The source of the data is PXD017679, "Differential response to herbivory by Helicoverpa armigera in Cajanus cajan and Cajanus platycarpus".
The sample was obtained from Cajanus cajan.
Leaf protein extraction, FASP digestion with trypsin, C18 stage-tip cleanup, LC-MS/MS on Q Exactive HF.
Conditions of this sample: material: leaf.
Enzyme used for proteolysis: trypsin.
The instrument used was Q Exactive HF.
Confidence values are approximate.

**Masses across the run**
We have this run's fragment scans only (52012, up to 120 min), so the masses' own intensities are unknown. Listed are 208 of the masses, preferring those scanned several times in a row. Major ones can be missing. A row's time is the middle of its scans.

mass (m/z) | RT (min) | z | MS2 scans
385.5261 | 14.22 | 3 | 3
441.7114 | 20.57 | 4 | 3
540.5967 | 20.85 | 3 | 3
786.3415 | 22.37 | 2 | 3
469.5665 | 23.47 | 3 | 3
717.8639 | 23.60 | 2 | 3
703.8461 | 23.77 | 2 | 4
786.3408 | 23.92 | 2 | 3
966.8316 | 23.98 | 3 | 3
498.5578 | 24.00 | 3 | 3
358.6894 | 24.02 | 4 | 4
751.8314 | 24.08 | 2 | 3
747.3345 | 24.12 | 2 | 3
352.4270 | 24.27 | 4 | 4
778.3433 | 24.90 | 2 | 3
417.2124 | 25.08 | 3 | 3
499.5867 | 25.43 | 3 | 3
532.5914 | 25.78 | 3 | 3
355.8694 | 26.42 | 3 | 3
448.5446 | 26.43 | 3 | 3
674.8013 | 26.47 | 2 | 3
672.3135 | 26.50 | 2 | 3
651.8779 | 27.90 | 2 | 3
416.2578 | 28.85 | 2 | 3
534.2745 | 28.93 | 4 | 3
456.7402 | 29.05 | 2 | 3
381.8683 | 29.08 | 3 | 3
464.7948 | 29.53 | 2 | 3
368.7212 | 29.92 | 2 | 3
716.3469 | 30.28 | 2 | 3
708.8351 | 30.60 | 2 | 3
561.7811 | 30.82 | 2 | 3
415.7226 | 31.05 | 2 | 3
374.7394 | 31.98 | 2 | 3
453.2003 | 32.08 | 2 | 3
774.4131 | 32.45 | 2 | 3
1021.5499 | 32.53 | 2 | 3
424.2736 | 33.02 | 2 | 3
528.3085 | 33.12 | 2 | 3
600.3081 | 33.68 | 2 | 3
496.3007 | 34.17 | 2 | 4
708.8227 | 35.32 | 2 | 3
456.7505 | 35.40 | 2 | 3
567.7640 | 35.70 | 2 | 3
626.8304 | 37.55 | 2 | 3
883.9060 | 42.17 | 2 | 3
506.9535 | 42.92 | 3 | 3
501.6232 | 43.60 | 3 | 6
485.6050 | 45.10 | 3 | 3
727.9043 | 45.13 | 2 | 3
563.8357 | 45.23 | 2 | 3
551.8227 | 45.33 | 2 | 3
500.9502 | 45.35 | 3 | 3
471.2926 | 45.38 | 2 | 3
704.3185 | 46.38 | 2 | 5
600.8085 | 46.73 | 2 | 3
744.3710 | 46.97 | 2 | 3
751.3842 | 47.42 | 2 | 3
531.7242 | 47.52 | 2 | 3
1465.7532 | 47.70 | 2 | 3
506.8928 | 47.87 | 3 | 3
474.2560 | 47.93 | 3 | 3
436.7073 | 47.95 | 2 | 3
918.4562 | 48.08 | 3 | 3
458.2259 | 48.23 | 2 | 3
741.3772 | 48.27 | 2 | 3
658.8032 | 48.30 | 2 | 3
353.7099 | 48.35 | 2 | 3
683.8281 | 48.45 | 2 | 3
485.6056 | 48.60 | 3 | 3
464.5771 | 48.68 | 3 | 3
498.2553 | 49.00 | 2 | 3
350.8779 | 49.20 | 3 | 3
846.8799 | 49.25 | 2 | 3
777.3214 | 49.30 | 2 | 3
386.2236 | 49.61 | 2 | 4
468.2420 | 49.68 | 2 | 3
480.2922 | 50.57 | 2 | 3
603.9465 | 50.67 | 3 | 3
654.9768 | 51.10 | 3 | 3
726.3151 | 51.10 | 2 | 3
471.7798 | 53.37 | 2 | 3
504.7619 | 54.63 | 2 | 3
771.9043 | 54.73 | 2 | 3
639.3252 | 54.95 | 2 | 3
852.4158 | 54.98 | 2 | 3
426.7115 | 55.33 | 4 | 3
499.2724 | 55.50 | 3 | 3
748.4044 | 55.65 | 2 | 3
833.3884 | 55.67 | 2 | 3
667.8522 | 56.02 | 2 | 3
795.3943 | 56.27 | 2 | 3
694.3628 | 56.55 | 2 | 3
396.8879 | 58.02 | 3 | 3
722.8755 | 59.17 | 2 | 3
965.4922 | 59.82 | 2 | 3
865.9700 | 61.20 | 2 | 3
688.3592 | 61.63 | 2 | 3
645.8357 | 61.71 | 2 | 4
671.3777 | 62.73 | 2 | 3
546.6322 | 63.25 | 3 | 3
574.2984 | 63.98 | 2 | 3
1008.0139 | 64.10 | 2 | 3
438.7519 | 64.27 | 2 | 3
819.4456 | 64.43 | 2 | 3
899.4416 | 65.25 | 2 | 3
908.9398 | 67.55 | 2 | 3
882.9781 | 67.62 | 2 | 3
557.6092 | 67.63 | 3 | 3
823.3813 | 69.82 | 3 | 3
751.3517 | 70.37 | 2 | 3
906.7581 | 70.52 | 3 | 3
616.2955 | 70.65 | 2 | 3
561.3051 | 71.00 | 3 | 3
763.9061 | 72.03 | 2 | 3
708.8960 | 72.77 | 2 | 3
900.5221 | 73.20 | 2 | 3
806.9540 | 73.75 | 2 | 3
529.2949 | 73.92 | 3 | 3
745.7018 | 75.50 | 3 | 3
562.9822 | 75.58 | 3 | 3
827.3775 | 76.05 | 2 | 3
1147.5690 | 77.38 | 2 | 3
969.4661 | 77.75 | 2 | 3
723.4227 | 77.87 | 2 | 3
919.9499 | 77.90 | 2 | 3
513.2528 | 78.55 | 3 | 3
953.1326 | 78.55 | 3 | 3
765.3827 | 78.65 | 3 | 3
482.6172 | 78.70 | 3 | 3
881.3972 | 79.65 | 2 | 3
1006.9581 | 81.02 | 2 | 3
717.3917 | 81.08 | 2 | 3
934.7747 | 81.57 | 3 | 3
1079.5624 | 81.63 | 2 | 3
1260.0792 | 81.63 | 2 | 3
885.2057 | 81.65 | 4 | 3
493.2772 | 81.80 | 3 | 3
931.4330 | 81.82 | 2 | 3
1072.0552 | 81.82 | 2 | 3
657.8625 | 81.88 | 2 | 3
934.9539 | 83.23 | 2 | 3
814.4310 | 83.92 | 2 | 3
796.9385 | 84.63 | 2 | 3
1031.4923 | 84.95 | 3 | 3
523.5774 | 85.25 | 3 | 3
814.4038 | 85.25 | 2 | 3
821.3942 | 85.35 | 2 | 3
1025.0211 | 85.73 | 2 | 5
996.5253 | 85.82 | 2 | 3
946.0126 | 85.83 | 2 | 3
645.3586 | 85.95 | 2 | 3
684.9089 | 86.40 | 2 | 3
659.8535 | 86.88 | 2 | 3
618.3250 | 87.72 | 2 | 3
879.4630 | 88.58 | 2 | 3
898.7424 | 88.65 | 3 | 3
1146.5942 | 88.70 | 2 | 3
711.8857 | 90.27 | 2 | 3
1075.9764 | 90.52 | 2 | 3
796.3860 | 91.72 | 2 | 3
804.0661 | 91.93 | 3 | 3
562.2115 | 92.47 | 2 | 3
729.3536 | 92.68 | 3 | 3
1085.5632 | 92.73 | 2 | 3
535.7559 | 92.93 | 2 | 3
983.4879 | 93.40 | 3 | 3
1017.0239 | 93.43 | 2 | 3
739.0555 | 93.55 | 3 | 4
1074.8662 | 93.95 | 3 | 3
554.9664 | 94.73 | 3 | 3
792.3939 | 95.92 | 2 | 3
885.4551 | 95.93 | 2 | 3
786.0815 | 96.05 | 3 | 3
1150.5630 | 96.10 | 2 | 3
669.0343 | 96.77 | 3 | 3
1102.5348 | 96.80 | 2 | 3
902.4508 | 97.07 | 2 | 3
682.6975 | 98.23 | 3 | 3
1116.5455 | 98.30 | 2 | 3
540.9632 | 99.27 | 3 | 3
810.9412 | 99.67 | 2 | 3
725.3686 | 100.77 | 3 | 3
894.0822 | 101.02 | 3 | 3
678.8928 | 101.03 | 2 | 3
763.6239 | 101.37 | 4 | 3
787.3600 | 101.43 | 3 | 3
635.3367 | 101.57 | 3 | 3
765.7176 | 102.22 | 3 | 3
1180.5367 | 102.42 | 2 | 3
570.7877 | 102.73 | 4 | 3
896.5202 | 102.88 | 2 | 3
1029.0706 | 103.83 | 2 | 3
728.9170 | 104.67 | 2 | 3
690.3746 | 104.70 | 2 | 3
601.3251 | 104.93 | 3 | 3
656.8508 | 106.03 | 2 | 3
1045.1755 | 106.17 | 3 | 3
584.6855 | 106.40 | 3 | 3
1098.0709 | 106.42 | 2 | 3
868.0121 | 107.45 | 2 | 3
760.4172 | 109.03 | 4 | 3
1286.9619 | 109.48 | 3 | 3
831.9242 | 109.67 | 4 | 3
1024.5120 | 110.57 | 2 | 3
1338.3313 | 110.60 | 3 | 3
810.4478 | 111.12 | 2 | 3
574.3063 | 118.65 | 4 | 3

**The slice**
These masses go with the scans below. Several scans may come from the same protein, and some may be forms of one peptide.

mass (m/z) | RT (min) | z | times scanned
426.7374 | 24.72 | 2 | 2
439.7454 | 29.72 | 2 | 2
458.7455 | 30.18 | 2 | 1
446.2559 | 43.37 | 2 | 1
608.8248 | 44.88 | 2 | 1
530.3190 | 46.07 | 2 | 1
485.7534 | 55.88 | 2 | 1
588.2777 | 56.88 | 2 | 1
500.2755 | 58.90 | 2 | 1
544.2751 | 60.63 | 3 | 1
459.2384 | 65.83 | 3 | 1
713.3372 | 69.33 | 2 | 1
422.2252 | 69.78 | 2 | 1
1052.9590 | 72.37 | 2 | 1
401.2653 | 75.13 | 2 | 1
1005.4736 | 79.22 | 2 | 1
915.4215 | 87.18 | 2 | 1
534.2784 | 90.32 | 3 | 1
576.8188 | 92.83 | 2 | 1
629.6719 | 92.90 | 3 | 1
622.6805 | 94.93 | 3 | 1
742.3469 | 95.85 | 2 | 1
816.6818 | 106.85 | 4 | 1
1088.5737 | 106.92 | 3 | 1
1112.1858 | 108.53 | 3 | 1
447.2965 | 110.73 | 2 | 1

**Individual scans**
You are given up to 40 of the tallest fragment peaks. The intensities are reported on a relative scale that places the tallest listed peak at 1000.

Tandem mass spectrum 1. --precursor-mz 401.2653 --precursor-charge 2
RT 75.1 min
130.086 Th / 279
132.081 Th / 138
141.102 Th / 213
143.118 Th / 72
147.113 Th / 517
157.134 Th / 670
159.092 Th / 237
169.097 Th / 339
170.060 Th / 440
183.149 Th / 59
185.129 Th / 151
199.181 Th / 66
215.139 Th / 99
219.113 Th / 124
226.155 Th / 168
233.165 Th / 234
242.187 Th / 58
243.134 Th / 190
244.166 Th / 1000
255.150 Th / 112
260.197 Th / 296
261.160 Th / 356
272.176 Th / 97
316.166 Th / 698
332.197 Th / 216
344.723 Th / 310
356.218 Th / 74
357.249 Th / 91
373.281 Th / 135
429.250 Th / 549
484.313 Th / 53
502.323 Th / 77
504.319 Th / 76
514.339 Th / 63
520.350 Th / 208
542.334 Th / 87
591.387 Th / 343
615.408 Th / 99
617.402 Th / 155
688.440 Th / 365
Candidates, best first:
1. IPAFLIK - very strong
Source protein: Allene oxide synthase (KK1_042743, A0A151R0R1)
Peak labels:
y1-17: 130.086
y1: 147.113
a2: 183.149
y2-18: 242.187
y2: 260.197
internal PAF: 316.166
internal AFL: 332.197
y6^2: 344.723
y3: 373.281
b4: 429.250
a5: 514.339
y4: 520.350
b5: 542.334
y5: 591.387
y6: 688.440

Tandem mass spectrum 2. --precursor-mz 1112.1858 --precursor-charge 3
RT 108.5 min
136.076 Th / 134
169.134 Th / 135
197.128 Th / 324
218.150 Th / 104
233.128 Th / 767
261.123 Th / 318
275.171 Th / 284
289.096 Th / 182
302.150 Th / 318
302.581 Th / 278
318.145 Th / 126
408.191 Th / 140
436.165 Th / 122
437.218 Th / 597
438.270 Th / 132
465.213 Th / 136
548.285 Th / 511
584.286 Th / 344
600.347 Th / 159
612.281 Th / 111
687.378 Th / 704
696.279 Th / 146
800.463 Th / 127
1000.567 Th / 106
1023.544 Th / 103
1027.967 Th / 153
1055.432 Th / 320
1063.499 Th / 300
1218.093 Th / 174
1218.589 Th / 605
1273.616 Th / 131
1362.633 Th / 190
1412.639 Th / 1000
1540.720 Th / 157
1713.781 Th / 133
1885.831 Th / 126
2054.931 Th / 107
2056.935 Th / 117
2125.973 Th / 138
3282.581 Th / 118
Candidates, best first:
1. FGPYFC[Carbamidomethyl]QPVIAGLGDGDKPFIC[Carbamidomethyl]TMDC[Carbamidomethyl]IGAK - strong
Source protein: Proteasome subunit beta (KK1_032795, A0A151RT01)
Peak labels:
imm(Y): 136.076
internal PV-28: 169.134
internal PV: 197.128
y2: 218.150
internal PY-28: 233.128
internal PY: 261.123
y3: 275.171
internal C[Carbamidomethyl]Q: 289.096
b3: 302.150
internal GPY: 318.145
internal PYF: 408.191
internal FC[Carbamidomethyl]Q: 436.165
a4: 437.218
internal QPVI: 438.270
b4: 465.213
y5: 548.285
a5: 584.286
b5: 612.281
internal PYFC[Carbamidomethyl]Q: 696.279
y19^2: 1027.967
y9: 1055.432
y20^2: 1063.499
y23^2: 1218.093
y24-17^2: 1273.616
y12: 1412.639
y13: 1540.720
y19: 2054.931
y20: 2125.973

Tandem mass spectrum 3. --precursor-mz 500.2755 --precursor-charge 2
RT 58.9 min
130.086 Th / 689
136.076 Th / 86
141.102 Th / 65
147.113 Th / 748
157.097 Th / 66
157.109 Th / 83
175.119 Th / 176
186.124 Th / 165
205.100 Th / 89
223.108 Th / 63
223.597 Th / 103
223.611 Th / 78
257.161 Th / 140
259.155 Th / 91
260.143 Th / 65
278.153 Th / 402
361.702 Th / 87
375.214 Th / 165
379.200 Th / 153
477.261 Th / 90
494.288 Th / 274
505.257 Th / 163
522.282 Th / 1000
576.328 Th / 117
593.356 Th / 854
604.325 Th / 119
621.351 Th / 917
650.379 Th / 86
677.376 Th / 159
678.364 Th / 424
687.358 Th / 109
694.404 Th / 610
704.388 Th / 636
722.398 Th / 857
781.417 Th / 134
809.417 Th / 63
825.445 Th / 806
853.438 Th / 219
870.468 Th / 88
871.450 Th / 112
Candidates, best first:
1. RFAFVTMK - very strong
Source protein: Small ribosomal subunit protein cS22 (KK1_040992, A0A151R5F2)
Peak labels:
y1-17: 130.086
y1: 147.113
y2-18: 260.143
y2: 278.153
b6^2: 361.702
b3: 375.214
y3: 379.200
a4: 494.288
b4-17: 505.257
b4: 522.282
a5: 593.356
b5-17: 604.325
b5: 621.351
y6-18: 678.364
a6: 694.404
b6-18: 704.388
b6: 722.398
a7: 825.445
b7: 853.438

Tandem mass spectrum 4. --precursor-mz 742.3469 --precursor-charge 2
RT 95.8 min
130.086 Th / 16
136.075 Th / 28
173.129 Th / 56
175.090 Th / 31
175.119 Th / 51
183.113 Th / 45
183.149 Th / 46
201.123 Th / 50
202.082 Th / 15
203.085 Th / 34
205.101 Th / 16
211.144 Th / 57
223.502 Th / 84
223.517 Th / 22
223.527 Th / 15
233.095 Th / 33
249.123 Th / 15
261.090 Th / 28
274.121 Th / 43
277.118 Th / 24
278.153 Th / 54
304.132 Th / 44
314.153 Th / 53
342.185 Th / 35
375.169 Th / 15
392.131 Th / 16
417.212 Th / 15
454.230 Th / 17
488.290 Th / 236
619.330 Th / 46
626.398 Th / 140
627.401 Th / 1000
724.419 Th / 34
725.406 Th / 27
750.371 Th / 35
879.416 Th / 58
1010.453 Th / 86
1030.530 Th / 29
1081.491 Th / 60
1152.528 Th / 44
Candidates, best first:
1. VTMAAMEMMPLMK - very strong
Source protein: Allene oxide synthase (KK1_042743, A0A151R0R1)
Peak labels:
y1-17: 130.086
a2: 173.129
b2-18: 183.113
b2: 201.123
internal MAA: 274.121
y2: 278.153
internal TMA: 304.132
b3-18: 314.153
internal MPL: 342.185
internal TMAA: 375.169
internal MEM: 392.131
y4: 488.290
y5: 619.330
y6: 750.371
y7: 879.416
y8: 1010.453
y9: 1081.491
y10: 1152.528

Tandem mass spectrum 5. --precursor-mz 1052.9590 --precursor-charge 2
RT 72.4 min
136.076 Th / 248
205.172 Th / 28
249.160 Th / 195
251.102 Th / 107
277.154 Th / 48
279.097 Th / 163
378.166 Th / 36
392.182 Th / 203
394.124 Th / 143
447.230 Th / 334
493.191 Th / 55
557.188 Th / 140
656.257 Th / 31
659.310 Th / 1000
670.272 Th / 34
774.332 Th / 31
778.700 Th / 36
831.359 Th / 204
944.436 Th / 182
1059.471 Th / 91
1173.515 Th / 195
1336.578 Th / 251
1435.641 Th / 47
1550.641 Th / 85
Candidates, best first:
1. IYDYDVYNDLGDPDSNAR - very strong
Source protein: Lipoxygenase (KK1_018218, A0A151T9B8)
Peak labels:
imm(Y): 136.076
a2: 249.160
internal YD-28: 251.102
b2: 277.154
internal YD: 279.097
internal YDV: 378.166
b3: 392.182
internal DYD: 394.124
y4: 447.230
internal DYDV: 493.191
internal YDYD: 557.188
y6: 659.310
b5: 670.272
y7: 774.332
y8: 831.359
y9: 944.436
y10: 1059.471
y11: 1173.515
y12: 1336.578
y13: 1435.641

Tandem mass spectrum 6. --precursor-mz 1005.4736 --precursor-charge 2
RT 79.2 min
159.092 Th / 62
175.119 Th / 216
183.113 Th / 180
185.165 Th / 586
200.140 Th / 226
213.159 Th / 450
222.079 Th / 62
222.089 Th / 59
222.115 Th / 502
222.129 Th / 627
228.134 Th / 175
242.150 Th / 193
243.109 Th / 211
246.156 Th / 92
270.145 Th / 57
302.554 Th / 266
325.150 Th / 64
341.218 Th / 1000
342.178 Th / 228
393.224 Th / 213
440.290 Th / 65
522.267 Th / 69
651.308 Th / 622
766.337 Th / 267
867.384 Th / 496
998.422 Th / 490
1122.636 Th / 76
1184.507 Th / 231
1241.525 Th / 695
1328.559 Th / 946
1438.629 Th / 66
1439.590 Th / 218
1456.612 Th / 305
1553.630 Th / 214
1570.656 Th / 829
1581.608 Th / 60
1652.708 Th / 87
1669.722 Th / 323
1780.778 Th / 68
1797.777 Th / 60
Candidates, best first:
1. VIQVNQSGWMTDEEFAR - very strong
Source protein: Lipoxygenase (KK1_018218, A0A151T9B8)
Peak labels:
imm(W): 159.092
y1: 175.119
a2: 185.165
internal QV-28: 200.140
b2: 213.159
internal QV: 228.134
internal IQ: 242.150
internal NQ: 243.109
y2: 246.156
b3: 341.218
internal QVN: 342.178
y3: 393.224
b4: 440.290
y4: 522.267
y5: 651.308
y6: 766.337
y7: 867.384
y8: 998.422
y9: 1184.507
y10: 1241.525
y11: 1328.559
y12-17: 1439.590
y12: 1456.612
y13-17: 1553.630
y13: 1570.656
y14-17: 1652.708
y14: 1669.722
y15: 1797.777

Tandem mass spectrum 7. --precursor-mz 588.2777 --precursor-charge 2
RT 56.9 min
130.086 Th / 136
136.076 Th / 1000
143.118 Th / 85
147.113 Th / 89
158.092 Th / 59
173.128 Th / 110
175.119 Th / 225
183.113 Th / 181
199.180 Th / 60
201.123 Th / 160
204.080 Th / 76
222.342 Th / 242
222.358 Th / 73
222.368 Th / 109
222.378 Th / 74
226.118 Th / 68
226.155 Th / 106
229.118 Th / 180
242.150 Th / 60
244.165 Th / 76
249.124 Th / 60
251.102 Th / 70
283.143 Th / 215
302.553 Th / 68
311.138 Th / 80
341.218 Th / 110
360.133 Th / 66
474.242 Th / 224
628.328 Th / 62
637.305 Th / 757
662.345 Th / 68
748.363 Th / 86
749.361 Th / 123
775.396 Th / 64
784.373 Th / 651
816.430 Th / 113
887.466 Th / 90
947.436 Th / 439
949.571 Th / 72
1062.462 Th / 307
Candidates, best first:
1. LDYFYNQGR - very strong
Source protein: Allene oxide synthase (KK1_042743, A0A151R0R1)
Peak labels:
imm(Y): 136.076
y1-17: 158.092
y1: 175.119
a2: 201.123
b2: 229.118
internal YF-28: 283.143
internal YF: 311.138
y4: 474.242
y5: 637.305
y6: 784.373
y7: 947.436
y8: 1062.462

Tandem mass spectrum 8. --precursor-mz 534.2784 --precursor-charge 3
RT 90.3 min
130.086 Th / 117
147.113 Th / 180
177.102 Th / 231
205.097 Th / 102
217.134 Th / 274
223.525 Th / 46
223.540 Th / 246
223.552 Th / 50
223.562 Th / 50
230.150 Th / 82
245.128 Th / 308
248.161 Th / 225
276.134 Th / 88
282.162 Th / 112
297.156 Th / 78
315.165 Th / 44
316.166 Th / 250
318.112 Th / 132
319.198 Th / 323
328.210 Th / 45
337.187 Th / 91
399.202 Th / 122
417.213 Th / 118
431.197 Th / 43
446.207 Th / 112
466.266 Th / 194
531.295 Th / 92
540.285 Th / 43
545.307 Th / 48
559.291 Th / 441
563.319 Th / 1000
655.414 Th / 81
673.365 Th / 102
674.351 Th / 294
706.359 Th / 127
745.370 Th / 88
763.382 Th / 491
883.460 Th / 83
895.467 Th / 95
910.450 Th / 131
Candidates, best first:
1. KGEMLFGFQPFATK - very strong
Source protein: Allene oxide synthase (KK1_042743, A0A151R0R1)
Peak labels:
y1-17: 130.086
y1: 147.113
internal FG-28: 177.102
internal FG: 205.097
internal PF-28: 217.134
y2-18: 230.150
internal PF: 245.128
y2: 248.161
internal FQ: 276.134
y5^2: 282.162
b3-18: 297.156
b3: 315.165
internal PFA: 316.166
internal GEM: 318.112
y3: 319.198
y6-18^2: 337.187
internal PFAT: 417.213
internal GEML: 431.197
b4: 446.207
y4: 466.266
a5: 531.295
y5-18: 545.307
b5: 559.291
y5: 563.319
y6-18: 673.365
y6-17: 674.351
b6: 706.359
b7-18: 745.370
b7: 763.382
y8: 895.467
b8: 910.450

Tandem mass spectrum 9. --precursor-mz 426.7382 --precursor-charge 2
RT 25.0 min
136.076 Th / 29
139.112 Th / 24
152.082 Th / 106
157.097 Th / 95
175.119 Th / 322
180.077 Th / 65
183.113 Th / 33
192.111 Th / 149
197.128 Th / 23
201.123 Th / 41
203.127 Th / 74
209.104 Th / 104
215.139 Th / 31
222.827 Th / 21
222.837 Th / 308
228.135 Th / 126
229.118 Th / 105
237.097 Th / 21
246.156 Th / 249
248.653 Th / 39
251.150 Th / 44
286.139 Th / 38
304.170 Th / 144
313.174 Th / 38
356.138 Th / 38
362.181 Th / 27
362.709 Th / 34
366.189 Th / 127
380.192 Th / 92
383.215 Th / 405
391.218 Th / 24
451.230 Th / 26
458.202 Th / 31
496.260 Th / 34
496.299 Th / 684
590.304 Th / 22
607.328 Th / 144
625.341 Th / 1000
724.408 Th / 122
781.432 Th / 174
Candidates, best first:
1. AGVELHAR - very strong
Source protein: Allene oxide synthase (KK1_042743, A0A151R0R1)
Peak labels:
internal GV: 157.097
y1: 175.119
internal VE-28: 201.123
internal HA: 209.104
b3: 228.135
internal VE: 229.118
y2: 246.156
y4^2: 248.653
internal LH: 251.150
internal GVE: 286.139
y5-18^2: 304.170
y5^2: 313.174
internal ELH-18: 362.181
y6^2: 362.709
y3-17: 366.189
internal ELH: 380.192
y3: 383.215
y7^2: 391.218
internal ELHA: 451.230
y4: 496.299
y5: 625.341
y6: 724.408
y7: 781.432

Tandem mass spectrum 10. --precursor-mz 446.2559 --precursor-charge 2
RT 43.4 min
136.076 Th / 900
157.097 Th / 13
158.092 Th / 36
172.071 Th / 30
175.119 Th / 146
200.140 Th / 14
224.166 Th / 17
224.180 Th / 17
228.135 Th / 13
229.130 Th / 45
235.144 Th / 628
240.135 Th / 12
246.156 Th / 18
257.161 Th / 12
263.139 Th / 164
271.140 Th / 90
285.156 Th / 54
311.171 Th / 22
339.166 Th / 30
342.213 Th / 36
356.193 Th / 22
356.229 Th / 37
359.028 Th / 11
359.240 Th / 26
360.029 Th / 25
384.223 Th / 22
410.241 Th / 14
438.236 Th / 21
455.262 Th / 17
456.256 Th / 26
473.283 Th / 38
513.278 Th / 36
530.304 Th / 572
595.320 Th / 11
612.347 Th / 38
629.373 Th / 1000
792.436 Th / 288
Candidates, best first:
1. VYVGNLAR - very strong
Source protein: Small ribosomal subunit protein cS22 (KK1_040992, A0A151R5F2)
Peak labels:
imm(Y): 136.076
internal VG: 157.097
y1-17: 158.092
internal GN: 172.071
y1: 175.119
internal NL-28: 200.140
internal NL: 228.135
y2-17: 229.130
a2: 235.144
y2: 246.156
b2: 263.139
internal VGN: 271.140
internal GNL: 285.156
y3-17: 342.213
internal GNLA: 356.193
y3: 359.240
internal VGNL: 384.223
y4-17: 456.256
y4: 473.283
y5-17: 513.278
y5: 530.304
y6-17: 612.347
y6: 629.373
y7: 792.436

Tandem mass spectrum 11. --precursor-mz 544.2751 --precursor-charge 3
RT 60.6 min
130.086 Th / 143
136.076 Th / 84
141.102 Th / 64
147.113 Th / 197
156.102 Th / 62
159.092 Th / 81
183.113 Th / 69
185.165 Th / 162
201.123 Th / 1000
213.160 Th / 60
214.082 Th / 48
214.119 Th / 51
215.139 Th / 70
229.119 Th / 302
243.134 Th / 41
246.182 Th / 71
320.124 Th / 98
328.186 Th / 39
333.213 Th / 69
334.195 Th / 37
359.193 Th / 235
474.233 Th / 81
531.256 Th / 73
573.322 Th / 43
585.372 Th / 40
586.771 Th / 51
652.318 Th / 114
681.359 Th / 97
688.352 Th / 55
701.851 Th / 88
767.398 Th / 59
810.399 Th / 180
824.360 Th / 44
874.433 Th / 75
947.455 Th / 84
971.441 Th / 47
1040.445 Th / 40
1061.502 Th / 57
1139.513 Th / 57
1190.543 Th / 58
Candidates, best first:
1. DLVIENHENSFSVK - very strong
Source protein: Allene oxide synthase (KK1_042743, A0A151R0R1)
Peak labels:
y1-17: 130.086
y1: 147.113
internal LV-28: 185.165
a2: 201.123
internal LV: 213.160
internal IE-28: 215.139
b2: 229.119
internal IE: 243.134
y2: 246.182
b3: 328.186
y3: 333.213
y8^2: 474.233
y9^2: 531.256
y10-18^2: 586.771
y11^2: 652.318
y6: 681.359
y12^2: 701.851
y7: 810.399
y8: 947.455
y9: 1061.502
y10: 1190.543

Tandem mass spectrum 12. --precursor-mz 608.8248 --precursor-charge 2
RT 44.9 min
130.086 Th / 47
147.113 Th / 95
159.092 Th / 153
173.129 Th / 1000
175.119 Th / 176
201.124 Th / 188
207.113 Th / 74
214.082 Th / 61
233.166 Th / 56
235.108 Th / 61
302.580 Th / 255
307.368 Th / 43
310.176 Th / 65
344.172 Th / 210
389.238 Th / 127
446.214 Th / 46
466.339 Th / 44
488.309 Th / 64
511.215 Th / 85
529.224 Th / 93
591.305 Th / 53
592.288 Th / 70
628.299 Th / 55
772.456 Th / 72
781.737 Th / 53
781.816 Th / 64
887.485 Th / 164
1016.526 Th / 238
Candidates, best first:
1. TVEDANVVIEK - very strong
Source protein: Small ribosomal subunit protein cS22 (KK1_040992, A0A151R5F2)
Peak labels:
y1-17: 130.086
y1: 147.113
a2: 173.129
b2: 201.124
y3: 389.238
y4: 488.309
y7: 772.456
y8: 887.485
y9: 1016.526

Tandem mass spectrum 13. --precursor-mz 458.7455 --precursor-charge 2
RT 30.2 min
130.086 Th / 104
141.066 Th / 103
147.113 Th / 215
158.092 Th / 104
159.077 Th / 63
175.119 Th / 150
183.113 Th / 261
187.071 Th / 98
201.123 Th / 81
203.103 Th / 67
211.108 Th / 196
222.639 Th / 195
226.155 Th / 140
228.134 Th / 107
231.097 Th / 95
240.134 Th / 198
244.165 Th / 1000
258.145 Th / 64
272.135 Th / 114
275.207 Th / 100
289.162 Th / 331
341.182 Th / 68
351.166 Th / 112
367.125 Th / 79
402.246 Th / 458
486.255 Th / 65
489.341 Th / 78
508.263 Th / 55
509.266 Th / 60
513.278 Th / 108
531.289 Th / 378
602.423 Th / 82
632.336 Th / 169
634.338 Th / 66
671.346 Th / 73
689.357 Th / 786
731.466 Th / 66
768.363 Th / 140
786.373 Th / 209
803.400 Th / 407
Candidates, best first:
1. LNGTEIGGR - very strong
Source protein: Small ribosomal subunit protein cS22 (KK1_040992, A0A151R5F2)
Peak labels:
internal GT-18: 141.066
y1-17: 158.092
internal GT: 159.077
y1: 175.119
internal TE-28: 203.103
b2-17: 211.108
b2: 228.134
internal TE: 231.097
y3-17: 272.135
y3: 289.162
y4: 402.246
y5-18: 513.278
y5: 531.289
y6: 632.336
y7-18: 671.346
y7: 689.357
y8-17: 786.373
y8: 803.400

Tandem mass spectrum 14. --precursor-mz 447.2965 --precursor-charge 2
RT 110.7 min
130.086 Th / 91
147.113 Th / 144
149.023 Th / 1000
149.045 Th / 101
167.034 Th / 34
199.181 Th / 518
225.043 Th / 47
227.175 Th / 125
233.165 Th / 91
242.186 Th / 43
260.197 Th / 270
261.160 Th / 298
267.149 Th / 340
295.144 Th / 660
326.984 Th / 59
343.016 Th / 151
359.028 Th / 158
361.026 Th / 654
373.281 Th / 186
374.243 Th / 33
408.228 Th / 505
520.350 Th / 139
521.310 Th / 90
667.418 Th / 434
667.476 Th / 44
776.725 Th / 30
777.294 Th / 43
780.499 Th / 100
Candidates, best first:
1. LLFFLLK - strong
Source protein: Allene oxide synthase (KK1_042743, A0A151R0R1)
Peak labels:
y1-17: 130.086
y1: 147.113
a2: 199.181
b2: 227.175
y2-18: 242.186
y2: 260.197
y3: 373.281
b3: 374.243
internal LFF: 408.228
y4: 520.350
b4: 521.310
y5: 667.418
y6: 780.499

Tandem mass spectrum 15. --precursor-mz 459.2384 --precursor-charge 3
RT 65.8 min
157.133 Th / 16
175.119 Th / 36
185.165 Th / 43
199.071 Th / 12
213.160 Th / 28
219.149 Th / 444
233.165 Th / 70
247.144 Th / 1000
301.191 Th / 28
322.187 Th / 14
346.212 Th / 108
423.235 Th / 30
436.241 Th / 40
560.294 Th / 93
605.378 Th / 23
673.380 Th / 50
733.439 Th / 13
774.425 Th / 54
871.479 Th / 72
Candidates, best first:
1. FLEDPTLHTFR - very strong
Source protein: Allene oxide synthase (KK1_042743, A0A151R0R1)
Peak labels:
y1: 175.119
a2: 233.165
y2: 322.187
y3: 423.235
y7^2: 436.241
y4: 560.294
y5: 673.380
y6: 774.425
y7: 871.479

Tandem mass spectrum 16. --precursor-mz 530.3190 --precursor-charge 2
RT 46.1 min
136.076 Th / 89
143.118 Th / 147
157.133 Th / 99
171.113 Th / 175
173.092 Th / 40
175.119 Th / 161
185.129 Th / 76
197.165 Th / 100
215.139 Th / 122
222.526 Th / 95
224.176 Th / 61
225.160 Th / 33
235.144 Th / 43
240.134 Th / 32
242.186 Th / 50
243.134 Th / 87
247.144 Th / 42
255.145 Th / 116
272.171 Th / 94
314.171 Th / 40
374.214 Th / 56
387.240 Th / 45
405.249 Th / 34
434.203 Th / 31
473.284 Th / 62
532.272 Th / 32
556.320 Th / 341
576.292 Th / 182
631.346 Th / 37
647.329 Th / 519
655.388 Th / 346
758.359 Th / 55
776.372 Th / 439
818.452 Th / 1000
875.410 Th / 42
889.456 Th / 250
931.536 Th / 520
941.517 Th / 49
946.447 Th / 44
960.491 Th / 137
Candidates, best first:
1. KLYVGNIPR - very strong
Source protein: Small ribosomal subunit protein cS22 (KK1_040992, A0A151R5F2)
Peak labels:
imm(Y): 136.076
y1: 175.119
b2-18: 224.176
b2-17: 225.160
b2: 242.186
y2-17: 255.145
y2: 272.171
b3-18: 387.240
b3: 405.249
internal YVGN: 434.203
y5: 556.320
y6: 655.388
y7: 818.452
y8: 931.536
Probably co-isolated: LAEDVDLER, charge 2, m/z 530.27; its peaks: b2 185.129, b3 314.171, y4 532.272, y7 875.410, y8 946.447

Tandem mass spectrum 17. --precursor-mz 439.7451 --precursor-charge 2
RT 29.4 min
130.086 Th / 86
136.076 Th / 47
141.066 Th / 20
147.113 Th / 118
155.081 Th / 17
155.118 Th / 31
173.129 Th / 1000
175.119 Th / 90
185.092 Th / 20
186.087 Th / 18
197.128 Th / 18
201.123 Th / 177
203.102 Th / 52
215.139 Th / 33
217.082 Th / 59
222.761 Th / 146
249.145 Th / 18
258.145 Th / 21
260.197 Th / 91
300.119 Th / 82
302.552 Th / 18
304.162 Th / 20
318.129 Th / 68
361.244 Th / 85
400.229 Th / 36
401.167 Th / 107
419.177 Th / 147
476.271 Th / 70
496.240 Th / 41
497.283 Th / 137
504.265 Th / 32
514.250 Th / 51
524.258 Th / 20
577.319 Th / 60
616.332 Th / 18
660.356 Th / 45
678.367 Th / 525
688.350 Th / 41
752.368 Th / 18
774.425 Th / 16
Candidates, best first:
1. TVTTDTLK - very strong
Source protein: Small ribosomal subunit protein cS22 (KK1_040992, A0A151R5F2)
Peak labels:
y1-17: 130.086
y1: 147.113
a2: 173.129
internal TT-18: 185.092
internal TL-18: 197.128
b2: 201.123
internal TT: 203.102
internal TL: 215.139
internal TD: 217.082
y2: 260.197
internal TTD-18: 300.119
internal TTD: 318.129
y3: 361.244
internal TTDT: 419.177
y4: 476.271
y5: 577.319
y6-18: 660.356
y6: 678.367

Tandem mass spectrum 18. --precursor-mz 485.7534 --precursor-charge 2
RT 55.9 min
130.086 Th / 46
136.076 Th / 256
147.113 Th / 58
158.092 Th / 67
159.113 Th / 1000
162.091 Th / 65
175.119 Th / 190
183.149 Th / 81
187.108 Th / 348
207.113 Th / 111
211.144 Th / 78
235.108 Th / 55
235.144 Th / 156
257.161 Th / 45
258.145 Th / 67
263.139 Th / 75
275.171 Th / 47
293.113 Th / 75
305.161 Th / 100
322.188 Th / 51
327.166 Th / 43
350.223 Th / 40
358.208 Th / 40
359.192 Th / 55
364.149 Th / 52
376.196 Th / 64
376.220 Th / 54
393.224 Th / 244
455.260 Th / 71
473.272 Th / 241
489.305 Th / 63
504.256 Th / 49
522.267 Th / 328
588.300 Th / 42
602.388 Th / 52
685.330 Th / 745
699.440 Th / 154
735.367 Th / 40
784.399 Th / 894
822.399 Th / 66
Candidates, best first:
1. SVVYEAFR - very strong
Source protein: Allene oxide synthase (KK1_042743, A0A151R0R1)
Peak labels:
imm(Y): 136.076
y1-17: 158.092
a2: 159.113
y1: 175.119
b2: 187.108
internal VY-28: 235.144
internal VY: 263.139
internal YE: 293.113
y2-17: 305.161
y2: 322.188
internal YEA: 364.149
y3-17: 376.196
y3: 393.224
y4-18: 504.256
y4: 522.267
y5: 685.330
y6: 784.399

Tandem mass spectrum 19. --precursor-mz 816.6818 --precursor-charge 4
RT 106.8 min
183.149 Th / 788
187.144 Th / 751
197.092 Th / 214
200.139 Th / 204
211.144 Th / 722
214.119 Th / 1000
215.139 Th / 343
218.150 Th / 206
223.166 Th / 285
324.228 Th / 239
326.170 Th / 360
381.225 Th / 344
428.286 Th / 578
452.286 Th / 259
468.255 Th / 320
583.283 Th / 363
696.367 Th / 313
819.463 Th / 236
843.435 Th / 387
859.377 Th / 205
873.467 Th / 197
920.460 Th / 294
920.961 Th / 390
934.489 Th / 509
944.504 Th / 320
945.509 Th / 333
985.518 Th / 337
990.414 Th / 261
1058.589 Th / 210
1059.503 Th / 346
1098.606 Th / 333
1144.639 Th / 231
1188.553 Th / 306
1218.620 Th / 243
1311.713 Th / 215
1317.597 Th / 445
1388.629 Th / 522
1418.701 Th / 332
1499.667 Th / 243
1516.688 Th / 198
Candidates, best first:
1. VNITEKPLSTLDLPLLQAEESEFIDSPHK - strong
Source protein: Small ribosomal subunit protein cS22 (KK1_040992, A0A151R5F2)
Peak labels:
b2-17: 197.092
b2: 214.119
internal LPL: 324.228
internal DLP: 326.170
y3: 381.225
internal PLLQ: 452.286
y4: 468.255
y5: 583.283
y6: 696.367
y7: 843.435
y16^2: 920.460
y16^2 iso1: 920.961
y9: 1059.503
y10: 1188.553
b12: 1311.713
y11: 1317.597
y12: 1388.629
y13-17: 1499.667
y13: 1516.688

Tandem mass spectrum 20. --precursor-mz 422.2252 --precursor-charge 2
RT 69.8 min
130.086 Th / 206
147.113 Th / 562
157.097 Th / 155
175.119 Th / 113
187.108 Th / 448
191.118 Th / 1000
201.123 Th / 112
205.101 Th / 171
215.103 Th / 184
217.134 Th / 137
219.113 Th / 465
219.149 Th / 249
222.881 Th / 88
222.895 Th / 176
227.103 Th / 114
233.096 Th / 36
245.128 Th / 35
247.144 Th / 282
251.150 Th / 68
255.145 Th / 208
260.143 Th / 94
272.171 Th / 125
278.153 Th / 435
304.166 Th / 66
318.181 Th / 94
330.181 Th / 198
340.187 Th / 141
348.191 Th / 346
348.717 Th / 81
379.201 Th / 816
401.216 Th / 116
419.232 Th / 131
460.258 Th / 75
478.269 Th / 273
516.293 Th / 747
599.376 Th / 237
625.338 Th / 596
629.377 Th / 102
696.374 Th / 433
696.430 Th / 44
Against scan 3, this peptide measures about 156.10 Da lighter. Recurring here: scan 3's y1, y2 and y3. Moved by the same mass: scan 3's b3 to 219.113 (b2 here).
Candidates, best first:
1. FAFVTMK - very strong
Source protein: Small ribosomal subunit protein cS22 (KK1_040992, A0A151R5F2)
Peak labels:
y1-17: 130.086
y1: 147.113
a2: 191.118
internal VT: 201.123
internal TM-28: 205.101
b2: 219.113
internal FV-28: 219.149
internal TM: 233.096
internal FV: 247.144
y2-18: 260.143
y2: 278.153
y5-18^2: 304.166
internal AFV: 318.181
internal FVT-18: 330.181
internal FVT: 348.191
y3: 379.201
y4-18: 460.258
y4: 478.269
y5: 625.338
y6: 696.374

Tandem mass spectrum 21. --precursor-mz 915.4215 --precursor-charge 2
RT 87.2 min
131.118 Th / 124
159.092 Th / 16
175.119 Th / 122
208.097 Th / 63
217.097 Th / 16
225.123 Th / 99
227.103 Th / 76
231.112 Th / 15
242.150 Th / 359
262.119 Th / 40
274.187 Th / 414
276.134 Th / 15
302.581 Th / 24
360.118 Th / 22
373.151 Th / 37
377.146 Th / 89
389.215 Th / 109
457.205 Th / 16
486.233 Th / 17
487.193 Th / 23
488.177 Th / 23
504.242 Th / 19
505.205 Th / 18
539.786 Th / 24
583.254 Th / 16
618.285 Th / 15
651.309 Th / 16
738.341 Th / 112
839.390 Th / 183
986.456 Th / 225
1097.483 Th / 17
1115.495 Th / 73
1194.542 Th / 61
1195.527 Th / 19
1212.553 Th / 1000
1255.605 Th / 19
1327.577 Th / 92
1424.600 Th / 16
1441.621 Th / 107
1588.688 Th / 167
Candidates, best first:
1. LQFNDPEFTSFDDVR - very strong
Source protein: Lipoxygenase (KK1_018218, A0A151T9B8)
Peak labels:
y1: 175.119
b2-17: 225.123
internal PE: 227.103
b2: 242.150
internal FN: 262.119
y2: 274.187
internal QF: 276.134
internal FND: 377.146
b3: 389.215
b4-17: 486.233
y4: 504.242
internal QFND: 505.205
b5: 618.285
y5: 651.309
y6: 738.341
y7: 839.390
y8: 986.456
y9-18: 1097.483
y9: 1115.495
y10-18: 1194.542
y10-17: 1195.527
y10: 1212.553
y11: 1327.577
b12-17: 1424.600
b12: 1441.621
y13: 1588.688

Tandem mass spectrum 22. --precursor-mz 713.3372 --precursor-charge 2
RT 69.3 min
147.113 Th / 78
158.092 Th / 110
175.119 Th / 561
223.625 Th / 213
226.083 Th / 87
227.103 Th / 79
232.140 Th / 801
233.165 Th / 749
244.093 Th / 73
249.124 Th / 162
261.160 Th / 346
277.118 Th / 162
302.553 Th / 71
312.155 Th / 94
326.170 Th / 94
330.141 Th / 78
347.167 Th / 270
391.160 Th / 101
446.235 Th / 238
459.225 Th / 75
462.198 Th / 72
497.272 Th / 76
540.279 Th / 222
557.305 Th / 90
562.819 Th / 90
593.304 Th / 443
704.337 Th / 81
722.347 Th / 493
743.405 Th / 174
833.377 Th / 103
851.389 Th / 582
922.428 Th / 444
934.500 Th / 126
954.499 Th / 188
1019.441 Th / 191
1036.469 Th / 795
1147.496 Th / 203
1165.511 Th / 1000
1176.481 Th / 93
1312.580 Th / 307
Candidates, best first:
1. IFENAEEFVGDR - very strong
Source protein: Allene oxide synthase (KK1_042743, A0A151R0R1)
Peak labels:
y1-17: 158.092
y1: 175.119
internal EN-18: 226.083
a2: 233.165
internal EN: 244.093
internal FE-28: 249.124
b2: 261.160
internal FE: 277.118
y3-17: 330.141
y3: 347.167
internal FEN: 391.160
y4: 446.235
internal FENA: 462.198
y5: 593.304
y6: 722.347
y7: 851.389
y8: 922.428
y9-17: 1019.441
y9: 1036.469
y10-18: 1147.496
y10: 1165.511
y11: 1312.580

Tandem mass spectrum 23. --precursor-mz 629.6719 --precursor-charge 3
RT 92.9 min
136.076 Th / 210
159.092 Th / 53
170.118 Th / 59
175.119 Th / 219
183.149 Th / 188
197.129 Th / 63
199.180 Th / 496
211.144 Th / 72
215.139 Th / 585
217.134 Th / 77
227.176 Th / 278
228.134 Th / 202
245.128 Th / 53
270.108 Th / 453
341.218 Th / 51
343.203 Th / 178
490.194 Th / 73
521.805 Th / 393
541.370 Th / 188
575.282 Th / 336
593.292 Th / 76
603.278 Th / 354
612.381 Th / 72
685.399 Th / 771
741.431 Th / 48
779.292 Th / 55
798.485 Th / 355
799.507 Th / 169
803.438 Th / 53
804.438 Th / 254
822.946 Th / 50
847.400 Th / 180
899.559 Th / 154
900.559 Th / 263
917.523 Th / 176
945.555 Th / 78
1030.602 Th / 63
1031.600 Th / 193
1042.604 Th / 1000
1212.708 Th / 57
Candidates, best first:
1. EIPGDYGLPFIGPIKDR - strong
Source protein: Allene oxide synthase (KK1_042743, A0A151R0R1)
Peak labels:
imm(Y): 136.076
y1: 175.119
internal IP-28: 183.149
internal IP: 211.144
a2: 215.139
internal PF-28: 217.134
internal PF: 245.128
internal PGD: 270.108
y6^2: 343.203
internal PGDYG: 490.194
y9^2: 521.805
internal PGDYGL: 603.278
y6: 685.399
y7: 798.485
y15^2: 822.946
y8: 945.555
y9: 1042.604
y11: 1212.708

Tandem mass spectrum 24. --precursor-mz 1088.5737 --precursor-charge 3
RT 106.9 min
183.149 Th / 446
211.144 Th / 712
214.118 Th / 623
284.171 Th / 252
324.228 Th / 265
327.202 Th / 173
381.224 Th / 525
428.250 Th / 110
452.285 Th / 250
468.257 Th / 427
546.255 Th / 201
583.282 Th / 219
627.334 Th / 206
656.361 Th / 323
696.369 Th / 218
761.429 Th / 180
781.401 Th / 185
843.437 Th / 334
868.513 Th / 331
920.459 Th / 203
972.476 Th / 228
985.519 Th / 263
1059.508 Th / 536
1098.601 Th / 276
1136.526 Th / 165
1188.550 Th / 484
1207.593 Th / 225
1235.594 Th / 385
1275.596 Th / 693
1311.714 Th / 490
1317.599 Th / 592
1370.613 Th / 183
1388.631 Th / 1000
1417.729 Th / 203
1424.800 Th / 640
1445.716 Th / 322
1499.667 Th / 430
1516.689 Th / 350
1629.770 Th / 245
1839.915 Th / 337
The same neutral mass as scan 19, in a different charge state and at about the same time. Shared peaks include scan 19's y6, y7, y9, y10, y11, y12, y13 and y16^2.
Candidates, best first:
1. VNITEKPLSTLDLPLLQAEESEFIDSPHK - very strong
Source protein: Small ribosomal subunit protein cS22 (KK1_040992, A0A151R5F2)
Peak labels:
internal PL-28: 183.149
internal PL: 211.144
b2: 214.118
y2: 284.171
internal LPL: 324.228
b3: 327.202
y3: 381.224
b4: 428.250
internal PLLQ: 452.285
y4: 468.257
y5: 583.282
internal PLSTLD: 627.334
b12^2: 656.361
y6: 696.369
b14^2: 761.429
y7: 843.437
y16^2: 920.459
y8: 972.476
y9: 1059.508
y10: 1188.550
b12: 1311.714
y11: 1317.599
y12-18: 1370.613
y12: 1388.631
b13: 1424.800
y13-17: 1499.667
y13: 1516.689
y14: 1629.770
y16: 1839.915

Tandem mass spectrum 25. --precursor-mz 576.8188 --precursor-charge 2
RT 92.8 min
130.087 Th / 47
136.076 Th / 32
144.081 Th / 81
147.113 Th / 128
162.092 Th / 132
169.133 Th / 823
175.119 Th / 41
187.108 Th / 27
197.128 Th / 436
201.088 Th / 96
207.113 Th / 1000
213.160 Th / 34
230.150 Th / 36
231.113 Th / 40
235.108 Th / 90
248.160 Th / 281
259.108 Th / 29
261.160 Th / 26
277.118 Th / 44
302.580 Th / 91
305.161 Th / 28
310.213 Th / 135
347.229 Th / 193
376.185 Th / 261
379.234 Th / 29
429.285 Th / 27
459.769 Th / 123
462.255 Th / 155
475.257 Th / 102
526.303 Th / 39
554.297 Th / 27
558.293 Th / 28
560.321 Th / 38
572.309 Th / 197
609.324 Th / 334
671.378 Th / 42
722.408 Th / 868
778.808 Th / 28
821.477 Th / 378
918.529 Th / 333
Candidates, best first:
1. SFPVLFDVTK - very strong
Source protein: Allene oxide synthase (KK1_042743, A0A151R0R1)
Peak labels:
y1-17: 130.087
y1: 147.113
internal PV-28: 169.133
internal PV: 197.128
a2: 207.113
internal VL: 213.160
y2-18: 230.150
b2: 235.108
y2: 248.160
internal LF: 261.160
internal PVL: 310.213
y3: 347.229
internal LFD: 376.185
y8^2: 459.769
y4: 462.255
internal VLFD: 475.257
b5-18: 526.303
internal PVLFD: 572.309
y5: 609.324
internal PVLFDV: 671.378
y6: 722.408
y7: 821.477
y8: 918.529

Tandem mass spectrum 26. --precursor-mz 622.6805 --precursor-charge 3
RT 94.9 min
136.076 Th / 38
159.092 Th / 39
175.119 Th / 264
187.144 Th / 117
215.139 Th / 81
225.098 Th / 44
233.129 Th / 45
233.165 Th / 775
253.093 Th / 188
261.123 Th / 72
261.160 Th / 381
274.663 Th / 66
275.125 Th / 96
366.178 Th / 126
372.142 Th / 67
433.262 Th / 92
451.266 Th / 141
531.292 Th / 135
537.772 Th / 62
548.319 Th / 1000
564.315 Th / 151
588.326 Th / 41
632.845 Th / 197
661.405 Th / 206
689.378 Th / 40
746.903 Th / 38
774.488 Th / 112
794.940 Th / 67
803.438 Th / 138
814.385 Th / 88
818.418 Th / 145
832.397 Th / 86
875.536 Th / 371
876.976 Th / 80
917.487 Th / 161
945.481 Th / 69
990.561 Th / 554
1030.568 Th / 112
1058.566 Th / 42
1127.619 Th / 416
Candidates, best first:
1. LFILDHHDTLIPYLR - very strong
Source protein: Lipoxygenase (KK1_018218, A0A151T9B8)
Peak labels:
imm(Y): 136.076
y1: 175.119
internal TL-28: 187.144
internal TL: 215.139
internal DH-28: 225.098
internal PY-28: 233.129
a2: 233.165
internal DH: 253.093
internal PY: 261.123
b2: 261.160
y4^2: 274.663
internal HH: 275.125
internal LDH: 366.178
y3: 451.266
y4-17: 531.292
b9-18^2: 537.772
y4: 548.319
y9^2: 564.315
y10^2: 632.845
y5: 661.405
y12^2: 746.903
y6: 774.488
y13^2: 803.438
y7: 875.536
y14^2: 876.976
y8: 990.561
y9: 1127.619

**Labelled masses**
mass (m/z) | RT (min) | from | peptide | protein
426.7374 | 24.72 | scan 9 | AGVELHAR | Allene oxide synthase (A0A151R0R1)
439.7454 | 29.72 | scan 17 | TVTTDTLK | Small ribosomal subunit protein cS22 (A0A151R5F2)
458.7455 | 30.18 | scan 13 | LNGTEIGGR | Small ribosomal subunit protein cS22 (A0A151R5F2)
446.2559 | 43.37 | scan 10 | VYVGNLAR | Small ribosomal subunit protein cS22 (A0A151R5F2)
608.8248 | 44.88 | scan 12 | TVEDANVVIEK | Small ribosomal subunit protein cS22 (A0A151R5F2)
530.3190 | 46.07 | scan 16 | KLYVGNIPR | Small ribosomal subunit protein cS22 (A0A151R5F2)
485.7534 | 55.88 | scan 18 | SVVYEAFR | Allene oxide synthase (A0A151R0R1)
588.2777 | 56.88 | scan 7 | LDYFYNQGR | Allene oxide synthase (A0A151R0R1)
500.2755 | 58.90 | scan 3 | RFAFVTMK | Small ribosomal subunit protein cS22 (A0A151R5F2)
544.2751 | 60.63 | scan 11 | DLVIENHENSFSVK | Allene oxide synthase (A0A151R0R1)
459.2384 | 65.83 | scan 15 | FLEDPTLHTFR | Allene oxide synthase (A0A151R0R1)
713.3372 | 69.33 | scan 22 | IFENAEEFVGDR | Allene oxide synthase (A0A151R0R1)
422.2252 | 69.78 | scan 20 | FAFVTMK | Small ribosomal subunit protein cS22 (A0A151R5F2)
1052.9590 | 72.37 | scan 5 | IYDYDVYNDLGDPDSNAR | Lipoxygenase (A0A151T9B8)
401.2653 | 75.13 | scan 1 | IPAFLIK | Allene oxide synthase (A0A151R0R1)
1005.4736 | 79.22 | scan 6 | VIQVNQSGWMTDEEFAR | Lipoxygenase (A0A151T9B8)
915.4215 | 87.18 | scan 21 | LQFNDPEFTSFDDVR | Lipoxygenase (A0A151T9B8)
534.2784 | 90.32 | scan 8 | KGEMLFGFQPFATK | Allene oxide synthase (A0A151R0R1)
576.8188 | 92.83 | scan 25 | SFPVLFDVTK | Allene oxide synthase (A0A151R0R1)
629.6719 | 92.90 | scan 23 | EIPGDYGLPFIGPIKDR | Allene oxide synthase (A0A151R0R1)
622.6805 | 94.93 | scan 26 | LFILDHHDTLIPYLR | Lipoxygenase (A0A151T9B8)
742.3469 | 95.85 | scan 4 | VTMAAMEMMPLMK | Allene oxide synthase (A0A151R0R1)
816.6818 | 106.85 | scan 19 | VNITEKPLSTLDLPLLQAEESEFIDSPHK | Small ribosomal subunit protein cS22 (A0A151R5F2)
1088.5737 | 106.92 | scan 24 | VNITEKPLSTLDLPLLQAEESEFIDSPHK | Small ribosomal subunit protein cS22 (A0A151R5F2)
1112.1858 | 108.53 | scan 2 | FGPYFC[Carbamidomethyl]QPVIAGLGDGDKPFIC[Carbamidomethyl]TMDC[Carbamidomethyl]IGAK | Proteasome subunit beta (A0A151RT01)
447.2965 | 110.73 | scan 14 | LLFFLLK | Allene oxide synthase (A0A151R0R1)

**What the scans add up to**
- Scans 1, 4, 7, 8, 9, 11, 14, 15, 18, 22, 23 and 25: 12 peptides of Allene oxide synthase (KK1_042743, A0A151R0R1). These scans cover residues 57-82, 122-131, 171-177, 263-280, 341-348, 364-384, 399-426 and 430-441 of its 518 residues.
- Scans 3, 10, 12, 13, 16, 17, 19, 20 and 24: 8 peptides of Small ribosomal subunit protein cS22 (KK1_040992, A0A151R5F2). These scans cover residues 29-37, 70-97 and 101-145 of its 204 residues.
- Scans 5, 6, 21 and 26: 4 peptides of Lipoxygenase (KK1_018218, A0A151T9B8). These scans cover residues 93-110, 185-199, 241-257 and 315-329 of its 588 residues.